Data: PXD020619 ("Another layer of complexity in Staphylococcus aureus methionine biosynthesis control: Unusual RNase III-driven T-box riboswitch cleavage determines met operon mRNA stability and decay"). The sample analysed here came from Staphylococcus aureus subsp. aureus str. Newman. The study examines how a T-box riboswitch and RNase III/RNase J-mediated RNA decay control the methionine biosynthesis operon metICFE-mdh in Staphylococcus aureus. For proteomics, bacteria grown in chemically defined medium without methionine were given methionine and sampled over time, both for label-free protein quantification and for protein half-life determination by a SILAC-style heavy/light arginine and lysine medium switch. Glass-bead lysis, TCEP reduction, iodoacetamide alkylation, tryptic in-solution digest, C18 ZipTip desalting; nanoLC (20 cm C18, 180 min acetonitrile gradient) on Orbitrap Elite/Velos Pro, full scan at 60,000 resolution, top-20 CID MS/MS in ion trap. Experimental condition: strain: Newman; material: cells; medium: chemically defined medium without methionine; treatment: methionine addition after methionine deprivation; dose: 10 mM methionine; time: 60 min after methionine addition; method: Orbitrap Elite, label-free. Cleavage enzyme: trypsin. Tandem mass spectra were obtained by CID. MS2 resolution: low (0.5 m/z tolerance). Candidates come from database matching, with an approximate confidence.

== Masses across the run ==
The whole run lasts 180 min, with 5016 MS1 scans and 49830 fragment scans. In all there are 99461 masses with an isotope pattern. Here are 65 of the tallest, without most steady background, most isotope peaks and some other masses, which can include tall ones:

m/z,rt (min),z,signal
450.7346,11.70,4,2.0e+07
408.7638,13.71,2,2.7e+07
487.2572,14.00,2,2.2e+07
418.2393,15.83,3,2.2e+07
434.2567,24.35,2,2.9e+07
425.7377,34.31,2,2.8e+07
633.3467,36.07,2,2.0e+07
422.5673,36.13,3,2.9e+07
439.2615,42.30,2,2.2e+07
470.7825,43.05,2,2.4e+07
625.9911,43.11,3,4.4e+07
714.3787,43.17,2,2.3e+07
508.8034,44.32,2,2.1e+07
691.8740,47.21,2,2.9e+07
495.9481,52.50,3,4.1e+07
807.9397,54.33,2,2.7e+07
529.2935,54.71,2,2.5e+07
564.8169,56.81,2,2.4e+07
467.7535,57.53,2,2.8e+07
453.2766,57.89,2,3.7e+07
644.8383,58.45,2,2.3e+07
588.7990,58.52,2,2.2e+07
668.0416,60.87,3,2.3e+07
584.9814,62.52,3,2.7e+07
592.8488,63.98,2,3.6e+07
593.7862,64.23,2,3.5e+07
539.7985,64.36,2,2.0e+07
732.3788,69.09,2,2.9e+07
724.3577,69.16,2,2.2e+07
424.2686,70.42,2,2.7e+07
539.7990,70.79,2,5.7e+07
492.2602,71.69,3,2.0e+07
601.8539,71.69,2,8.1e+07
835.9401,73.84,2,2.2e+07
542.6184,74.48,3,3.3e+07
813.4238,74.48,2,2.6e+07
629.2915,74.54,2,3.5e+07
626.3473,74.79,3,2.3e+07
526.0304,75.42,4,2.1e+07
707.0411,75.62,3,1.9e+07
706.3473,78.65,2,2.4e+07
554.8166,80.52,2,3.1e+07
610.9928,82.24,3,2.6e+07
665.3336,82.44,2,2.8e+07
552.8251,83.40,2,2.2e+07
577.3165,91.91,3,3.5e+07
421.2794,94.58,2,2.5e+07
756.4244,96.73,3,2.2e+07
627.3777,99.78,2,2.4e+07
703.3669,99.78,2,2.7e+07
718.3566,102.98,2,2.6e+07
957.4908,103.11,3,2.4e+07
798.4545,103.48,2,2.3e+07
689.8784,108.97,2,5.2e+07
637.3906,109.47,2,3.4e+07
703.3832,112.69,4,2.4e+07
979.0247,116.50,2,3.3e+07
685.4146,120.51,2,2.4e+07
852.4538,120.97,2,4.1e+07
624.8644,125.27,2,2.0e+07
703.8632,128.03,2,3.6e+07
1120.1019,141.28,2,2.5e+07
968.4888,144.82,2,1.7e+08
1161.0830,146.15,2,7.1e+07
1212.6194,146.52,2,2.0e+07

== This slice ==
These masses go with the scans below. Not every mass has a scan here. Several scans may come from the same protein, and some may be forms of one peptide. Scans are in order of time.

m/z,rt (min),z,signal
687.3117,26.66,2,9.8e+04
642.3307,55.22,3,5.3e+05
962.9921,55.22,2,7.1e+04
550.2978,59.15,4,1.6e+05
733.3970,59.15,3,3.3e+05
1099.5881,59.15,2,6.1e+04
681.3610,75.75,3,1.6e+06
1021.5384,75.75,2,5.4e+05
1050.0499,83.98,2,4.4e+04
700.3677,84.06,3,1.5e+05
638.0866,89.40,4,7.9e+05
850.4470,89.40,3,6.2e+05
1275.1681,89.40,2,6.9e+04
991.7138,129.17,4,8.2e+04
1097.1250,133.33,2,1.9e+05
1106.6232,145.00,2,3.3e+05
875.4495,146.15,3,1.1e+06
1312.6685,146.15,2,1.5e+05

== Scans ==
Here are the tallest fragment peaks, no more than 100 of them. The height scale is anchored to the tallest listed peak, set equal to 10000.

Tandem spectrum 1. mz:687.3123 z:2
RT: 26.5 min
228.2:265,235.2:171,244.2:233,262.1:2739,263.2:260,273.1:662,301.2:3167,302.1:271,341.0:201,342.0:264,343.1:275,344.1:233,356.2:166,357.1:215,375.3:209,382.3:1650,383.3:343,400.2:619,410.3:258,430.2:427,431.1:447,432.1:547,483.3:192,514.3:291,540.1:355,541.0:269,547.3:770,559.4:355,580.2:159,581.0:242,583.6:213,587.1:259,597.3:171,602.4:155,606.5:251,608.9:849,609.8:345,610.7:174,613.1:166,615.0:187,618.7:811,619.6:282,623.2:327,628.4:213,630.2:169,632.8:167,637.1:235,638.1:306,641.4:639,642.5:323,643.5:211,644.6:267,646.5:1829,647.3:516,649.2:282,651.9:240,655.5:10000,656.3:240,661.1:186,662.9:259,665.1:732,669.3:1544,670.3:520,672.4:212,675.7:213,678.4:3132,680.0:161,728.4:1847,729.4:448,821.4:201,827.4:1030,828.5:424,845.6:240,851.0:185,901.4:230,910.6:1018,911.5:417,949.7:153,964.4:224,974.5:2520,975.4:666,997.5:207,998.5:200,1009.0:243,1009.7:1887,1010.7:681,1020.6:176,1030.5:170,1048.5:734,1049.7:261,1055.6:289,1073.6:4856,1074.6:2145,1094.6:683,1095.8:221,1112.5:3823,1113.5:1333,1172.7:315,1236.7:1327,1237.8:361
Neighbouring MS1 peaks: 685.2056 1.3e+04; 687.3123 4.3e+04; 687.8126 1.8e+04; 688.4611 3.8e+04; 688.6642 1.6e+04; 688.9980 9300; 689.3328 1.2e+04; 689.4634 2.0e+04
Labelled peaks:
1073.6,y9+
1112.5,b9+
301.2,b2+
678.4,p-H2O++
262.1,y2+
974.5,y8+
1074.6,y9+ iso1
728.4,y6+
646.5,b5+
382.3,b3-H2O+
1113.5,b9+ iso1
1236.7,y10+
827.4,y7+
618.7,y10++
547.3,b4+
1094.6,b9-H2O+
975.4,y8+ iso1
273.1,a2+
641.4,y5+
400.2,b3+
647.3,b5+ iso1
729.4,y6+ iso1
828.5,y7+ iso1
1237.8,y10+ iso1
383.3,b3-H2O+ iso1
642.5,y5+ iso1
1055.6,y9-H2O+
244.2,y2-H2O+
1095.8,b9-H2O+ iso1
628.4,b5-H2O+
997.5,b8+
Call: HYVM[Oxidation]VSTYDSR (confidence 0.99)

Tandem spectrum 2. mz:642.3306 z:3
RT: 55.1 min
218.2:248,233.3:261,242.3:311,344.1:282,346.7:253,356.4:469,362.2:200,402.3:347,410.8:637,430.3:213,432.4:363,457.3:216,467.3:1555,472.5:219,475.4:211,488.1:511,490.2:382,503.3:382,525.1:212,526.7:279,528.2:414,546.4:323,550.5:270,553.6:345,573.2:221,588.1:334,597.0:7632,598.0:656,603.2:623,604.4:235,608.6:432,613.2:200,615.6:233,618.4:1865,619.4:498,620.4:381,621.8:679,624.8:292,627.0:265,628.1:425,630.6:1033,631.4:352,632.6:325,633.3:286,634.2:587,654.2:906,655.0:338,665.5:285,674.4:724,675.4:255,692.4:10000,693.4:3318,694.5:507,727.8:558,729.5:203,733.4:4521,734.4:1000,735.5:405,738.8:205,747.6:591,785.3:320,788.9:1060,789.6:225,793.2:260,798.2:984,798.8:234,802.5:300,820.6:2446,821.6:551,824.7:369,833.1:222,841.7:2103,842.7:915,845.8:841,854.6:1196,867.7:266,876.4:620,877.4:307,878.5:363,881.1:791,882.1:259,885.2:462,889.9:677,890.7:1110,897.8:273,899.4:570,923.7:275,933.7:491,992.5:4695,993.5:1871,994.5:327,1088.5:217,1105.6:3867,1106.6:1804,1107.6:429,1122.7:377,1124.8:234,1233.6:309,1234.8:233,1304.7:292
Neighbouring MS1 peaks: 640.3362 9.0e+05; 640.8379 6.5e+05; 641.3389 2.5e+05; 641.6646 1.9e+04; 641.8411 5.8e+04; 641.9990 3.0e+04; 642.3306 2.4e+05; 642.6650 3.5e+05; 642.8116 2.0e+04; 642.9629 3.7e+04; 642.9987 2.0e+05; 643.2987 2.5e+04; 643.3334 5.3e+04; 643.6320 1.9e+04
Labelled peaks:
692.4,y6+
597.0,y11++
992.5,b9+
733.4,b6+
1105.6,y10+
693.4,y6+ iso1
820.6,y7+
993.5,b9+ iso1
618.4,b5+
1106.6,y10+ iso1
467.3,y8++
854.6,b15++
788.9,b14-H2O++
734.4,b6+ iso1
798.2,b14++
654.2,y12++
845.8,b15-H2O++ or b15-NH3++
821.6,y7+ iso1
619.4,b5+ iso1
933.7,y8+
356.4,b3+
503.3,b4+
432.4,y4+
1233.6,b11+
218.2,y2+
Call: RQAFDDSGDLKPYTIAK (confidence 0.99)

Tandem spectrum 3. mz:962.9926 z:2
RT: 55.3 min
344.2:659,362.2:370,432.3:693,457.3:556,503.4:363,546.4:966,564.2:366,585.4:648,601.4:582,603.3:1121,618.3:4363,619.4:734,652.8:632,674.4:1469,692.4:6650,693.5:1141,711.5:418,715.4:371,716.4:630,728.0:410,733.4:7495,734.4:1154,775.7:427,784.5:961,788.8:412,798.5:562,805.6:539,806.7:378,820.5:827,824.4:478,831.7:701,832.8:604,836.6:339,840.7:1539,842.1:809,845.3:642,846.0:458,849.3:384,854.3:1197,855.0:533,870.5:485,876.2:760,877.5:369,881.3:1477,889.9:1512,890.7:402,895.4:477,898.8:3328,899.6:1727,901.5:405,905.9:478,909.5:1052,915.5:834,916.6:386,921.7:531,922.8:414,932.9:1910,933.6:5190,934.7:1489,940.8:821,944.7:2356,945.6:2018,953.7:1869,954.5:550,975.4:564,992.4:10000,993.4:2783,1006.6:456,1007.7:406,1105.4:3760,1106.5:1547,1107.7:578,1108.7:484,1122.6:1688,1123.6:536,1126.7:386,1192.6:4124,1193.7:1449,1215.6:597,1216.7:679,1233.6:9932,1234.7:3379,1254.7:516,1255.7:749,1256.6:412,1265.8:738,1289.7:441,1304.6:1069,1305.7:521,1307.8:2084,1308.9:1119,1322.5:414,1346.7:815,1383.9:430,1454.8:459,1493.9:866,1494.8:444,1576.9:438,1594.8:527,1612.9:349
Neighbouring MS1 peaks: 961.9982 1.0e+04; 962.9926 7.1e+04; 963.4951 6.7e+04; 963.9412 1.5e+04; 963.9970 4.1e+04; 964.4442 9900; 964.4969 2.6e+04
Same neutral mass as scan 2, in a different charge state and at about the same time. The peaks in common include scan 2's b5+, b6+, b9+, b11+, y4+, y6+ and y8+.
Labelled peaks:
992.4,b9+
1233.6,b11+
733.4,b6+
692.4,y6+
933.6,y8+
618.3,b5+
1192.6,y11+
1105.4,b10+ or y10+
1234.7,b11+ iso1
993.4,b9+ iso1
1307.8,y12+
934.7,y8+ iso1
674.4,y6-H2O+
1193.7,y11+ iso1
734.4,b6+ iso1
693.5,y6+ iso1
1308.9,y12+ iso1
915.5,y8-H2O+
820.5,y7+ or b7+
619.4,b5+ iso1
432.3,y4+
716.4,b6-NH3+
1215.6,b11-H2O+
601.4,b5-NH3+
975.4,b9-NH3+
1594.8,b14+
1289.7,y12-H2O+
715.4,b6-H2O+
877.5,b8+
Call: RQAFDDSGDLKPYTIAK (confidence 0.99)

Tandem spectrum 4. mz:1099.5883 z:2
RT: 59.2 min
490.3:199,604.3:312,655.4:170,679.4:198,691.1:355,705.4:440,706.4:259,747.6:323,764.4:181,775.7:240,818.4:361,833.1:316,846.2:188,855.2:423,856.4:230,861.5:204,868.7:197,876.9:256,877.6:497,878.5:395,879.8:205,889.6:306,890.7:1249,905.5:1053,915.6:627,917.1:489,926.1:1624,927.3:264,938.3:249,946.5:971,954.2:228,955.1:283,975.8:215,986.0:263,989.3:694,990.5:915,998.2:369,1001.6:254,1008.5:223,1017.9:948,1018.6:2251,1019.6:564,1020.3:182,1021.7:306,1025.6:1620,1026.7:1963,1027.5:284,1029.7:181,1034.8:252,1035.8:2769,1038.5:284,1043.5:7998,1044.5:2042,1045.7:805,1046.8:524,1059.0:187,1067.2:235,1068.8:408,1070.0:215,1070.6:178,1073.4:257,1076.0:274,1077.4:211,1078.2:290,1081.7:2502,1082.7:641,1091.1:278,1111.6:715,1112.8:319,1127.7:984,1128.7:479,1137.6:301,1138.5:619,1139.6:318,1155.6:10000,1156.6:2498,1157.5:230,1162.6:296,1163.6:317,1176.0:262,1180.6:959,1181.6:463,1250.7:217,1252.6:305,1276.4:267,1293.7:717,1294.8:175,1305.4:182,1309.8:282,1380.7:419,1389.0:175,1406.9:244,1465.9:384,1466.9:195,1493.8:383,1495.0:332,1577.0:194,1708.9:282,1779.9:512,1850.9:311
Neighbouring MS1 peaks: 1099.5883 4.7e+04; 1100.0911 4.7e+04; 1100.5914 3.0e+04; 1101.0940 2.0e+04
Labelled peaks:
1155.6,b10+
1043.5,y12+
1156.6,b10+ iso1
1018.6,b9+
1044.5,y12+ iso1
1026.7,b21++ or y12-NH3+
926.1,b18++
1025.6,y12-H2O+
890.7,b17++
905.5,b8+
1127.7,a10+
946.5,y11+
1180.6,y13+
990.5,a9+
1293.7,y14+
1138.5,b10-NH3+
1019.6,b9+ iso1
1779.9,b17+
877.6,a8+
1181.6,y13+ iso1
705.4,y8+
1380.7,b13+
1493.8,b14+
818.4,y9+
1495.0,b14+ iso1
1139.6,b10-NH3+ iso1
1163.6,y13-NH3+
604.3,y7+
1850.9,b18+
889.6,y10+
1252.6,b11+
1137.6,b10-H2O+
1162.6,y13-H2O+
1309.8,b12+
1708.9,b16+
706.4,y8+ iso1
1001.6,b9-NH3+
1406.9,y15+
490.3,y6+
1577.0,b15-H2O+
1294.8,y14+ iso1
Call: RSGLNYTILHPGALTNAAGSGK (confidence 0.99)

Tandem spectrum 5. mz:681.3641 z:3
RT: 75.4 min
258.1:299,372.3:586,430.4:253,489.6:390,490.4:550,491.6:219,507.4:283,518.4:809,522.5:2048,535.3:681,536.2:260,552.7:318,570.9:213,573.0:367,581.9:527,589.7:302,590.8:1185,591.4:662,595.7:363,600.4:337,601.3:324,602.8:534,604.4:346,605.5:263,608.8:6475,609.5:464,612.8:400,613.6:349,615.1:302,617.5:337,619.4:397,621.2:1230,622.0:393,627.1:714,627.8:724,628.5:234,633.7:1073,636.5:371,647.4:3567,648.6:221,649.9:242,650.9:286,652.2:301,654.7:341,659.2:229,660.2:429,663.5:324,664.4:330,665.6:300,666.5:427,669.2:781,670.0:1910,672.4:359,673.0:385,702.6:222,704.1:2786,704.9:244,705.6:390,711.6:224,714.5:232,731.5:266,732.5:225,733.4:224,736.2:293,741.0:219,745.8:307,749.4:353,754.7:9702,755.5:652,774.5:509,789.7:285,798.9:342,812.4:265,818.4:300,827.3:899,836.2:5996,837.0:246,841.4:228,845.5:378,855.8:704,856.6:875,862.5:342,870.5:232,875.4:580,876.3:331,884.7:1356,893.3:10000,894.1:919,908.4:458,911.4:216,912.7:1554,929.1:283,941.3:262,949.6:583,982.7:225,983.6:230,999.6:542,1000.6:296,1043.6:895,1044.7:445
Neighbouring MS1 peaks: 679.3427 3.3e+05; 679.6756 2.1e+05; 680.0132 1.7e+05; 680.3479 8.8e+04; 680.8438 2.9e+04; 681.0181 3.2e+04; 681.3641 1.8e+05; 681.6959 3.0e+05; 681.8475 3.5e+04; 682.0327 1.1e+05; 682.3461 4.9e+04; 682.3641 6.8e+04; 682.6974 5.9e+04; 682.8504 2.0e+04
Relative to scan 4, this peptide measures about 156.09 Da lighter. The peaks in common include that scan's y9+ and y12+. Moved by the same mass: that scan's b8+ to 749.4 (b7+ here), b9+ to 862.5 (b8+ here), b10+ to 999.6 (b9+ here).
Labelled peaks:
893.3,y18++
754.7,y16++
836.2,y17++
647.4,y14++
704.1,y15++
522.5,y12++
590.8,y13++
633.7,y19+++
827.3,y17-H2O++ or y17-NH3++
1043.6,y12+
535.3,b5+
999.6,b9+
1044.7,y12+ iso1
749.4,b7+
862.5,b8+
818.4,y9+
258.1,b3+
1000.6,b9+ iso1
536.2,b5+ iso1
Call: SGLNYTILHPGALTNAAGSGK (confidence 0.90)

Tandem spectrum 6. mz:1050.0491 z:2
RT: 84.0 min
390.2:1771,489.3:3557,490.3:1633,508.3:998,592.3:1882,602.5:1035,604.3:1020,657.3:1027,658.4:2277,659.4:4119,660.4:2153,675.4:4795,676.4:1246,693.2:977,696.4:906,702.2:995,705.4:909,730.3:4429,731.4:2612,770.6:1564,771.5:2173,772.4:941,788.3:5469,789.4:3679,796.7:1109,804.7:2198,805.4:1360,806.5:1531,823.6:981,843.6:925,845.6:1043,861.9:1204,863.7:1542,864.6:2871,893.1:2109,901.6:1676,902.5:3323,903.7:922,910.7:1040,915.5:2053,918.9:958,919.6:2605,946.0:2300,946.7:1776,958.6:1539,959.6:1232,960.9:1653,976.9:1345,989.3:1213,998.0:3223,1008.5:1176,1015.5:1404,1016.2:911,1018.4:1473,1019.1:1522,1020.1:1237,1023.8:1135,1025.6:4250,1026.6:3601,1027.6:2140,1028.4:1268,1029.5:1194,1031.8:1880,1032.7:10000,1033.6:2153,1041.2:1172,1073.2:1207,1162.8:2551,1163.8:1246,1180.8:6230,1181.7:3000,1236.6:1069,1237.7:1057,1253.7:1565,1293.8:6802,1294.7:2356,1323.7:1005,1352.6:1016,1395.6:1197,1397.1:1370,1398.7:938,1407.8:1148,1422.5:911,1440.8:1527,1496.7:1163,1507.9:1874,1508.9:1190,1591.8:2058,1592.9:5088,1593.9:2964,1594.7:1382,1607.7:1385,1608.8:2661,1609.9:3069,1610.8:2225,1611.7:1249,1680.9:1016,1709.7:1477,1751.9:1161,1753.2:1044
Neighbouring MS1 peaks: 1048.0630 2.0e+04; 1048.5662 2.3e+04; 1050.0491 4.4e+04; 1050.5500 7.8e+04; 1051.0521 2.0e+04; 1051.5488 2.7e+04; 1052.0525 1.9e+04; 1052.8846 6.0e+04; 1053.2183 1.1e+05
Compared with scan 5, the neutral mass is about 57.01 Da heavier. Shared peaks include scan 5's y18++. Shifted by that mass: scan 5's b5+ to 592.3, b7+ to 806.5, b8+ to 919.6.
Labelled peaks:
1293.8,y14+
1180.8,y13+
675.4,b6-H2O+
902.5,b8-NH3+
1609.9,b15+
1181.7,y13+ iso1
919.6,b8+
1294.7,y14+ iso1
1610.8,b15+ iso1
893.1,y18++
1591.8,b15-H2O+
592.3,b5+
1507.9,y16+
946.7,y11+
901.6,b8-H2O+
490.3,y6+
806.5,b7+
1508.9,y16+ iso1
1041.2,p-H2O++
1751.9,b17+
604.3,y7+
1680.9,b16+
705.4,y8+
Call: [Carbamidomethyl]-SGLNYTILHPGALTNAAGSGK (confidence 0.65)

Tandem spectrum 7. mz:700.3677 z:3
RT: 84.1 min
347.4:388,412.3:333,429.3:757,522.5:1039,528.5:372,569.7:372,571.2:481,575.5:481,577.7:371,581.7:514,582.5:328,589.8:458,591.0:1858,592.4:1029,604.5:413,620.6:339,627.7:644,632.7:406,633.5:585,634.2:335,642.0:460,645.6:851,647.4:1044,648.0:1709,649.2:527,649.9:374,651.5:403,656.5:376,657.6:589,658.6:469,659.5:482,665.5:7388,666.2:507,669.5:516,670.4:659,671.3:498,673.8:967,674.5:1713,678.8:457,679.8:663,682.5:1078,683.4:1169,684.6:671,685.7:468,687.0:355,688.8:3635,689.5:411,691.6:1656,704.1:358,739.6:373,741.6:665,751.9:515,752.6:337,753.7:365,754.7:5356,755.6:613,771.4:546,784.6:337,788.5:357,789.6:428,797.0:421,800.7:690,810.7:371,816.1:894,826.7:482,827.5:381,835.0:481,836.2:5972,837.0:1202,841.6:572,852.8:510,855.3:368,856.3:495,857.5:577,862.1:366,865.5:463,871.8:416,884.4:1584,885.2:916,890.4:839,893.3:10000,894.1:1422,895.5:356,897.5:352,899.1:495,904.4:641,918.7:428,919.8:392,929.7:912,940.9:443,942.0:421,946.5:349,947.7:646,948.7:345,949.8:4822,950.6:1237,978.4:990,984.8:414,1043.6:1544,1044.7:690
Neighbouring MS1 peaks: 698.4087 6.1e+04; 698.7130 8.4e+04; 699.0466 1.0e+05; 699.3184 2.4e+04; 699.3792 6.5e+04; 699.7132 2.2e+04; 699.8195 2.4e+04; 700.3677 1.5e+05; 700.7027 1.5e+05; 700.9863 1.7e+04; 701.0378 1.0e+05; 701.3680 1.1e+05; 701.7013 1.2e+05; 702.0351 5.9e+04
Compared with scan 5, this peptide measures about 57.01 Da heavier. Shared peaks include that scan's y12+, y12++, y13++, y14++, y16++, y17++ and y18++. Shifted by that mass: scan 5's b5+ to 592.4.
Labelled peaks:
893.3,y18++
836.2,y17++
754.7,y16++
949.8,y19++
688.8,b13-H2O++
591.0,y13++
1043.6,y12+
647.4,y14++
522.5,y12++
592.4,b5+
978.4,y20++
429.3,b4+
1044.7,y12+ iso1
946.5,y11+
Call: [Carbamidomethyl]-SGLNYTILHPGALTNAAGSGK (confidence 0.70)

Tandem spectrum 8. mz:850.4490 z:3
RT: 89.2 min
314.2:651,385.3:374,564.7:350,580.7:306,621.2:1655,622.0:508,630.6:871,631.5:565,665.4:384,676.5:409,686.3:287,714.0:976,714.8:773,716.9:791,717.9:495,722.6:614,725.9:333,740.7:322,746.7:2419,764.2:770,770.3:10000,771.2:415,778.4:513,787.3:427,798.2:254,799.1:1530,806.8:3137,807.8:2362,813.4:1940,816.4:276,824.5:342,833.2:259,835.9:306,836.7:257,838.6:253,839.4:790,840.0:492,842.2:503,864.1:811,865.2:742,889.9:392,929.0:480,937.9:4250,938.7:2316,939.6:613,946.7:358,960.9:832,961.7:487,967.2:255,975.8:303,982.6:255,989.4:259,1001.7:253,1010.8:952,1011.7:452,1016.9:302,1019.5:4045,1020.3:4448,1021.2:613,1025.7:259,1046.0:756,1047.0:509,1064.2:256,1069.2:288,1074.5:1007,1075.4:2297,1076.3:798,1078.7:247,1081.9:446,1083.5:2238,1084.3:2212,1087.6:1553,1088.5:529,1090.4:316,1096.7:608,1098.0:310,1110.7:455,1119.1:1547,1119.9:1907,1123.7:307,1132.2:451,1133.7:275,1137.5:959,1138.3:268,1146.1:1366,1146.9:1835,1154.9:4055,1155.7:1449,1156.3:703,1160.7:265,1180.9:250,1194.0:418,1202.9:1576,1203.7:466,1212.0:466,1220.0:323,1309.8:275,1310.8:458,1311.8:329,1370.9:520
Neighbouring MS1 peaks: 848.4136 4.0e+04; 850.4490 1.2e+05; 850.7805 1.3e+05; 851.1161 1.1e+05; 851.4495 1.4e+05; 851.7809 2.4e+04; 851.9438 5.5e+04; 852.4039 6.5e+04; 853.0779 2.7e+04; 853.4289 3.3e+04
Labelled peaks:
937.9,y17++
1019.5,y18++
806.8,y15++
1083.5,y19++
621.2,y11++
1119.1,y20++
1074.5,y19-NH3++ or y19-H2O++
714.0,y13++
630.6,y6+
960.9,b17++
864.1,y16++
314.2,b3+
385.3,b4+
1309.8,b12+
Call: IEAAQYFDGKGEIPREDVATVLK (confidence 0.99)

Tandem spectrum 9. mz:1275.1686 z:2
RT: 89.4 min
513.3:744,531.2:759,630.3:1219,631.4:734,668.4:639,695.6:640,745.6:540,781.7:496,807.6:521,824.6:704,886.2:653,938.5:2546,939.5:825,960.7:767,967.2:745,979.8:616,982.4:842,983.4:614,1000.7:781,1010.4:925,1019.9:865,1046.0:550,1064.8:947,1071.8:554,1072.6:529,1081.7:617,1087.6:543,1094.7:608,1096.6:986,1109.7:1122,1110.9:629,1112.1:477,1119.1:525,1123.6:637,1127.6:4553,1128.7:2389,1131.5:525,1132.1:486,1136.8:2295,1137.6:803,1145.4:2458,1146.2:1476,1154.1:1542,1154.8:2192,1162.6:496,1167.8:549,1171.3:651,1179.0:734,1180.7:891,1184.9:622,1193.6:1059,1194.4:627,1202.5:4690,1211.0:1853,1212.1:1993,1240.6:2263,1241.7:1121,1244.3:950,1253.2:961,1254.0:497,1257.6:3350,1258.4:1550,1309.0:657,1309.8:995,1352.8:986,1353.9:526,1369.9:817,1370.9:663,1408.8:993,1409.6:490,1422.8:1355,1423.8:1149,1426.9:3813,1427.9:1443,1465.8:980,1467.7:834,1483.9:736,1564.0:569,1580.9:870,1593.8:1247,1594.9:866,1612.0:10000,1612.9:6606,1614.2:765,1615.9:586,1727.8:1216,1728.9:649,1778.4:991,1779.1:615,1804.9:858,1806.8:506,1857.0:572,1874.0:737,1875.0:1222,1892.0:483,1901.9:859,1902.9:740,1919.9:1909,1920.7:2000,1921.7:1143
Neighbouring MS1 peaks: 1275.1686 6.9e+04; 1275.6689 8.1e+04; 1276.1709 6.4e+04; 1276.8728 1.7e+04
Labelled peaks:
1612.0,y15+
1612.9,y15+ iso1
1202.5,b22++
1127.6,y10+
1426.9,y13+
938.5,b8+
1128.7,y10+ iso1
1240.6,y11+
1920.7,b17+ iso1
1919.9,b17+
1154.1,y21++
1427.9,y13+ iso1
1422.8,b13+
630.3,y6+
1423.8,b13+ iso1
1109.7,y10-H2O+ or y20-H2O++
1241.7,y11+ iso1
1309.8,b12+
1408.8,y13-H2O+
1352.8,y12-NH3+
1180.7,b11+
1901.9,b17-H2O+
1804.9,b16+
939.5,b8+ iso1
1369.9,y12+
531.2,y5+
1874.0,y17+
1370.9,y12+ iso1
1123.6,b10+
1857.0,y17-NH3+
745.6,y7+
1353.9,y12-NH3+ iso1
1162.6,b11-H2O+
1409.6,y13-H2O+ iso1
1892.0,a17+
Call: IEAAQYFDGKGEIPREDVATVLK (confidence 0.99)

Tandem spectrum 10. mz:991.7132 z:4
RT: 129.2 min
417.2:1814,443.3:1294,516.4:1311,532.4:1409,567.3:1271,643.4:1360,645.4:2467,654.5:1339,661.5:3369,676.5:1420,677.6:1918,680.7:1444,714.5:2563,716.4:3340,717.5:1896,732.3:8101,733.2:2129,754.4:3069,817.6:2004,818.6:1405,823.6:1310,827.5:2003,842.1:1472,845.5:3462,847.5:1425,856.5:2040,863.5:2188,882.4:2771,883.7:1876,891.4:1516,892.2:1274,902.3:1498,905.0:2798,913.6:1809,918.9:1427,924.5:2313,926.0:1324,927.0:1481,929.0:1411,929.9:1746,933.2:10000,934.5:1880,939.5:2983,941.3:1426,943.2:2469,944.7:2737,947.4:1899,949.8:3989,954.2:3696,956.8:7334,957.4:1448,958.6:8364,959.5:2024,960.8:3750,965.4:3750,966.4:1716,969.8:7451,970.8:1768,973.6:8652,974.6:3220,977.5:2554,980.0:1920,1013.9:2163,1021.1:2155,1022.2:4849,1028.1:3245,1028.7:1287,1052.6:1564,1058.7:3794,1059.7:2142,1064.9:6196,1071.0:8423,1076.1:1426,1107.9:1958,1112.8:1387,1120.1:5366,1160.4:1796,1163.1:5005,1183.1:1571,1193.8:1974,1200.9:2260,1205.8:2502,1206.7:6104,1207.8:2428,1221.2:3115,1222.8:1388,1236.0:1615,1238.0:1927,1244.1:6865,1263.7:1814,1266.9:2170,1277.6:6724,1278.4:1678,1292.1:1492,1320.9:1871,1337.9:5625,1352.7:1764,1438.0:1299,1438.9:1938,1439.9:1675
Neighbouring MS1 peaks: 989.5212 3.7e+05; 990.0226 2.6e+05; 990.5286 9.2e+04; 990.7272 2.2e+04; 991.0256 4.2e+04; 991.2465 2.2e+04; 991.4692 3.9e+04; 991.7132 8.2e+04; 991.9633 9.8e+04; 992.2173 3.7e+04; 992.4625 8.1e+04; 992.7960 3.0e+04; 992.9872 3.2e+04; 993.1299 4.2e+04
Labelled peaks:
933.2,b24+++
969.8,y17++ or b16++
956.8,b25+++
1277.6,b22++ or b33+++
1163.1,b20++
1028.1,b27+++
754.4,y6+
882.4,y7+
856.5,b14++
654.5,b11++
443.3,b4+
Call: EIVTSNHFNHQEFQIISGDQDIKDALTQFENETD selected as M+1 (confidence 0.35) / EIVTSN[Deamidated]HFNHQEFQIISGDQDIKDALTQFENETD (confidence 0.20) / EIVTSNHFN[Deamidated]HQEFQIISGDQDIKDALTQFENETD (confidence 0.15) / EIVTSNHFNHQ[Deamidated]EFQIISGDQDIKDALTQFENETD (confidence 0.05)

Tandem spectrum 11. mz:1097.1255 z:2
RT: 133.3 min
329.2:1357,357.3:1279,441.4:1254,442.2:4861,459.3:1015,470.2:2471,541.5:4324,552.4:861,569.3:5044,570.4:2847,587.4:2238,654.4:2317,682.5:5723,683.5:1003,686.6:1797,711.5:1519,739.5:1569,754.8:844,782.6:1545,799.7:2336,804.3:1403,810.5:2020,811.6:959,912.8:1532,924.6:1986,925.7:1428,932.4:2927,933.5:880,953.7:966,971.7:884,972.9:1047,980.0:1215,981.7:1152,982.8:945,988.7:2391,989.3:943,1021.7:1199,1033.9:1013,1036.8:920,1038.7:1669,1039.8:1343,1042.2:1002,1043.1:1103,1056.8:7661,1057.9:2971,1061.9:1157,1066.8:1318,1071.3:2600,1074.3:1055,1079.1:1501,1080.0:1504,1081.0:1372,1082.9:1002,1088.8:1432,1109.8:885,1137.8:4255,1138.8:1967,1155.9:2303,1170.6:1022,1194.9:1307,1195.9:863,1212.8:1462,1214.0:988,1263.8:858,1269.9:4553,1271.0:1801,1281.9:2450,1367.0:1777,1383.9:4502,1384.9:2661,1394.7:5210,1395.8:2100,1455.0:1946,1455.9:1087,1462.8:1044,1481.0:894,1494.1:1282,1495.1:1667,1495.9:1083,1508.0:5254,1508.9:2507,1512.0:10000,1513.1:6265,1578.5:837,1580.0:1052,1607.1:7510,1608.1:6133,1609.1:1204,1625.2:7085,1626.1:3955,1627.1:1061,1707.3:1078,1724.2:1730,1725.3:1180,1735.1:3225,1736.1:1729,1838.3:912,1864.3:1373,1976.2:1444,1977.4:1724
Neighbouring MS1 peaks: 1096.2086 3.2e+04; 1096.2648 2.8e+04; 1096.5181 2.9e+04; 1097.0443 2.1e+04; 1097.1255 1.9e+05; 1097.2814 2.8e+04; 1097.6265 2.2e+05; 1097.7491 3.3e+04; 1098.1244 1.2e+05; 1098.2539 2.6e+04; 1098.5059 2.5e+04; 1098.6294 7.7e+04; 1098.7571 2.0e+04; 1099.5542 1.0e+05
Labelled peaks: none made
Call: not identified

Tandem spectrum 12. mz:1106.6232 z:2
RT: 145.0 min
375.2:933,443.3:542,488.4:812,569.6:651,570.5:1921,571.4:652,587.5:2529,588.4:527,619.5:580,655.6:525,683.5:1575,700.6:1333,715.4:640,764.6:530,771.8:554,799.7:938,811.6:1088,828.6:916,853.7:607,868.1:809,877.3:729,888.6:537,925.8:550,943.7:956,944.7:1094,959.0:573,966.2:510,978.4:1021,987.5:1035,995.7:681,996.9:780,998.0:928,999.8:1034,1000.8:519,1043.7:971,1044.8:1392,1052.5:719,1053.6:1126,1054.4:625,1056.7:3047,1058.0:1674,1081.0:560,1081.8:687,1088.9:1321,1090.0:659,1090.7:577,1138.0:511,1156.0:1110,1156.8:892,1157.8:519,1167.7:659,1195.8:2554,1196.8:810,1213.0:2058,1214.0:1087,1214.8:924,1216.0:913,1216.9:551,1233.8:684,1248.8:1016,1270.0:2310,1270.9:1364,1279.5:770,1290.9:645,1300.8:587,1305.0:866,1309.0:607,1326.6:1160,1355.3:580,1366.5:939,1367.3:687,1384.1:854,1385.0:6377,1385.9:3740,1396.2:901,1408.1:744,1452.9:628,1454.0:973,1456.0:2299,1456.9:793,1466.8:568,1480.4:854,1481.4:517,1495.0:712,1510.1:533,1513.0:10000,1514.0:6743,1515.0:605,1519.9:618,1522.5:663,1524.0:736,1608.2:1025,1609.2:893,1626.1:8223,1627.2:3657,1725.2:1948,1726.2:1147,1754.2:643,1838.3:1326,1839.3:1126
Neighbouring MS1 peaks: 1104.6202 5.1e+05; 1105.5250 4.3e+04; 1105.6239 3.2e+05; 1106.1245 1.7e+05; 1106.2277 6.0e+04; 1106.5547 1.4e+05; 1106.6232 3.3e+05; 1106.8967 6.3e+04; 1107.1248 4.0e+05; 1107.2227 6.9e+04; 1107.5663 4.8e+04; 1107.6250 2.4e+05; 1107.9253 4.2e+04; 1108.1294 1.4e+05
Labelled peaks:
1513.0,y16+
1626.1,y17+
1514.0,y16+ iso1
1385.0,y14+
1385.9,y14+ iso1
1627.2,y17+ iso1
1056.7,y10+
1195.8,b13-H2O+
587.5,b5+ or y5+
1270.0,y13+
1456.0,y15+
1213.0,y12+
1725.2,y18+
570.5,b5-NH3+ or y5-NH3+
683.5,b6-NH3+
1270.9,y13+ iso1
700.6,b6+
1838.3,y19+
1726.2,y18+ iso1
1839.3,y19+ iso1
1156.0,y11+
811.6,b8-NH3+
1214.0,y12+ iso1
999.8,y9+
1608.2,y17-H2O+ or b17-H2O+
943.7,b9+
799.7,y7+
828.6,b8+
1156.8,b12+
488.4,b4+
1456.9,y15+ iso1
1495.0,y16-H2O+
1754.2,b18+
1300.8,b14+
1510.1,b16-NH3+
1157.8,b12+ iso1
1138.0,y11-H2O+
Call: M[Oxidation]NILVIGAN[Deamidated]GGVGSLLVQQLAK (confidence 0.85)

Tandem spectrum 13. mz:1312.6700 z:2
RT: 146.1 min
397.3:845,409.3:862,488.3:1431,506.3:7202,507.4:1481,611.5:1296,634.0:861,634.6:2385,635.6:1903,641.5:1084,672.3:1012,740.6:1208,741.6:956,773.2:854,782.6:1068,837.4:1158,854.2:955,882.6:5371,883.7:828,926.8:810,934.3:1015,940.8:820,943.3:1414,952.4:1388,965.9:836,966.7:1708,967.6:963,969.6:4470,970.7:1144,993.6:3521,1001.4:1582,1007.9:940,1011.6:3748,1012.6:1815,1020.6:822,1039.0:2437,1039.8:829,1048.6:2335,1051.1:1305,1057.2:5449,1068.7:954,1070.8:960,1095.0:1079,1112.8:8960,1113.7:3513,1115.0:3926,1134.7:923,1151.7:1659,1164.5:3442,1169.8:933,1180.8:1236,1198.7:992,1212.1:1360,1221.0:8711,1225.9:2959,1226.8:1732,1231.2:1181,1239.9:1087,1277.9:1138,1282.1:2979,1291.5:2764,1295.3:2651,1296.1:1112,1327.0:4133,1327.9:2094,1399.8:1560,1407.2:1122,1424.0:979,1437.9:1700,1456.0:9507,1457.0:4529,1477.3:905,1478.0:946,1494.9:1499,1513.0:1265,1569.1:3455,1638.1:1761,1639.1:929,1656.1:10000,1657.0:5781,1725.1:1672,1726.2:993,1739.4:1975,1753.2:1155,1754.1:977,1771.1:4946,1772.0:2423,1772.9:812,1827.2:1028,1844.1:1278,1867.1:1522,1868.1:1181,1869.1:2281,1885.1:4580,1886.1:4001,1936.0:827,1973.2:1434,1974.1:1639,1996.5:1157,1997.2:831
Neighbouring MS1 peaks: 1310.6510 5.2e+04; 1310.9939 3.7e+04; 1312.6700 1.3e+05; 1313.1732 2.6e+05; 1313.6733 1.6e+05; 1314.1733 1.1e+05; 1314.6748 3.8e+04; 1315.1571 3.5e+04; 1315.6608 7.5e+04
Labelled peaks:
1656.1,y14+
1456.0,y12+
1112.8,y9+
1221.0,y21++
506.3,y4+
1657.0,y14+ iso1
1057.2,y18++
882.6,y7+
1771.1,y15+
1885.1,y16+
1457.0,y12+ iso1
969.6,b9+
1327.0,y11+
1886.1,y16+ iso1
1115.0,y19++
1011.6,y8+
1113.7,y9+ iso1
1569.1,y13+
1164.5,y20++
1225.9,y10+
1772.0,y15+ iso1
634.6,y5+
1327.9,y11+ iso1
1012.6,y8+ iso1
1638.1,y14-H2O+
1226.8,y10+ iso1
1437.9,y12-H2O+
1725.1,b16-H2O+
1151.7,b11-H2O+
1399.8,b13+
1867.1,y16-H2O+
1494.9,b14-H2O+
507.4,y4+ iso1
1973.2,b18-H2O+
943.3,y16++
611.5,b6+
1844.1,b17+
1513.0,b14+
740.6,b7+
1868.1,y16-H2O+ iso1
970.7,b9+ iso1
1726.2,b16-H2O+ iso1
1007.9,y17++
1169.8,b11+
1639.1,y14-H2O+ iso1
409.3,y3+
397.3,b4+
1997.2,y17-NH3+
883.7,y7+ iso1
Call: AILVDVENDSIETLTETFKPFDK (confidence 0.99)

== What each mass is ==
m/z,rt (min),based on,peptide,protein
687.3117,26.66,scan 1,HYVM[Oxidation]VSTYDSR,Uncharacterized protein (A0A0H3KI18)
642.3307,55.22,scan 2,RQAFDDSGDLKPYTIAK,Uncharacterized protein (A0A0H3KI18)
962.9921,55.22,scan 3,RQAFDDSGDLKPYTIAK,Uncharacterized protein (A0A0H3KI18)
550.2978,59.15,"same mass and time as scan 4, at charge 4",RSGLNYTILHPGALTNAAGSGK,Uncharacterized protein (A0A0H3KI18)
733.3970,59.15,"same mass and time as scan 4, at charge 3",RSGLNYTILHPGALTNAAGSGK,Uncharacterized protein (A0A0H3KI18)
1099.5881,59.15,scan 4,RSGLNYTILHPGALTNAAGSGK,Uncharacterized protein (A0A0H3KI18)
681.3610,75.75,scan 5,SGLNYTILHPGALTNAAGSGK,Uncharacterized protein (A0A0H3KI18)
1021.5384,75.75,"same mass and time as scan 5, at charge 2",SGLNYTILHPGALTNAAGSGK,Uncharacterized protein (A0A0H3KI18)
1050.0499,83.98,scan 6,[Carbamidomethyl]-SGLNYTILHPGALTNAAGSGK (uncertain),"Uncharacterized protein (A0A0H3KI18), if the peptide is right"
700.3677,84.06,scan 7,[Carbamidomethyl]-SGLNYTILHPGALTNAAGSGK (uncertain),"Uncharacterized protein (A0A0H3KI18), if the peptide is right"
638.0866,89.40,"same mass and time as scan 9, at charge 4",IEAAQYFDGKGEIPREDVATVLK,Uncharacterized protein (A0A0H3KI18)
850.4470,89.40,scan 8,IEAAQYFDGKGEIPREDVATVLK,Uncharacterized protein (A0A0H3KI18)
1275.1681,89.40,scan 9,IEAAQYFDGKGEIPREDVATVLK,Uncharacterized protein (A0A0H3KI18)
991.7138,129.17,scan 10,EIVTSNHFNHQEFQIISGDQDIKDALTQFENETD selected as M+1 (only a guess),"Uncharacterized protein (A0A0H3KI18), if the peptide is right"
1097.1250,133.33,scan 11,unknown,-
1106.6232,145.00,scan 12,M[Oxidation]NILVIGAN[Deamidated]GGVGSLLVQQLAK,Uncharacterized protein (A0A0H3KI18)
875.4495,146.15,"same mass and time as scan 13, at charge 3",AILVDVENDSIETLTETFKPFDK,Uncharacterized protein (A0A0H3KI18)
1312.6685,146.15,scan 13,AILVDVENDSIETLTETFKPFDK,Uncharacterized protein (A0A0H3KI18)

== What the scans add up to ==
- Scans 1, 2, 3, 4, 5, 8, 9, 12 and 13: 7 peptides of Uncharacterized protein (NWMN_2048, A0A0H3KI18). These scans cover residues 1-22, 47-69, 107-134 and 143-187 of its 221 residues. Scans 6, 7 and 10 may belong here too.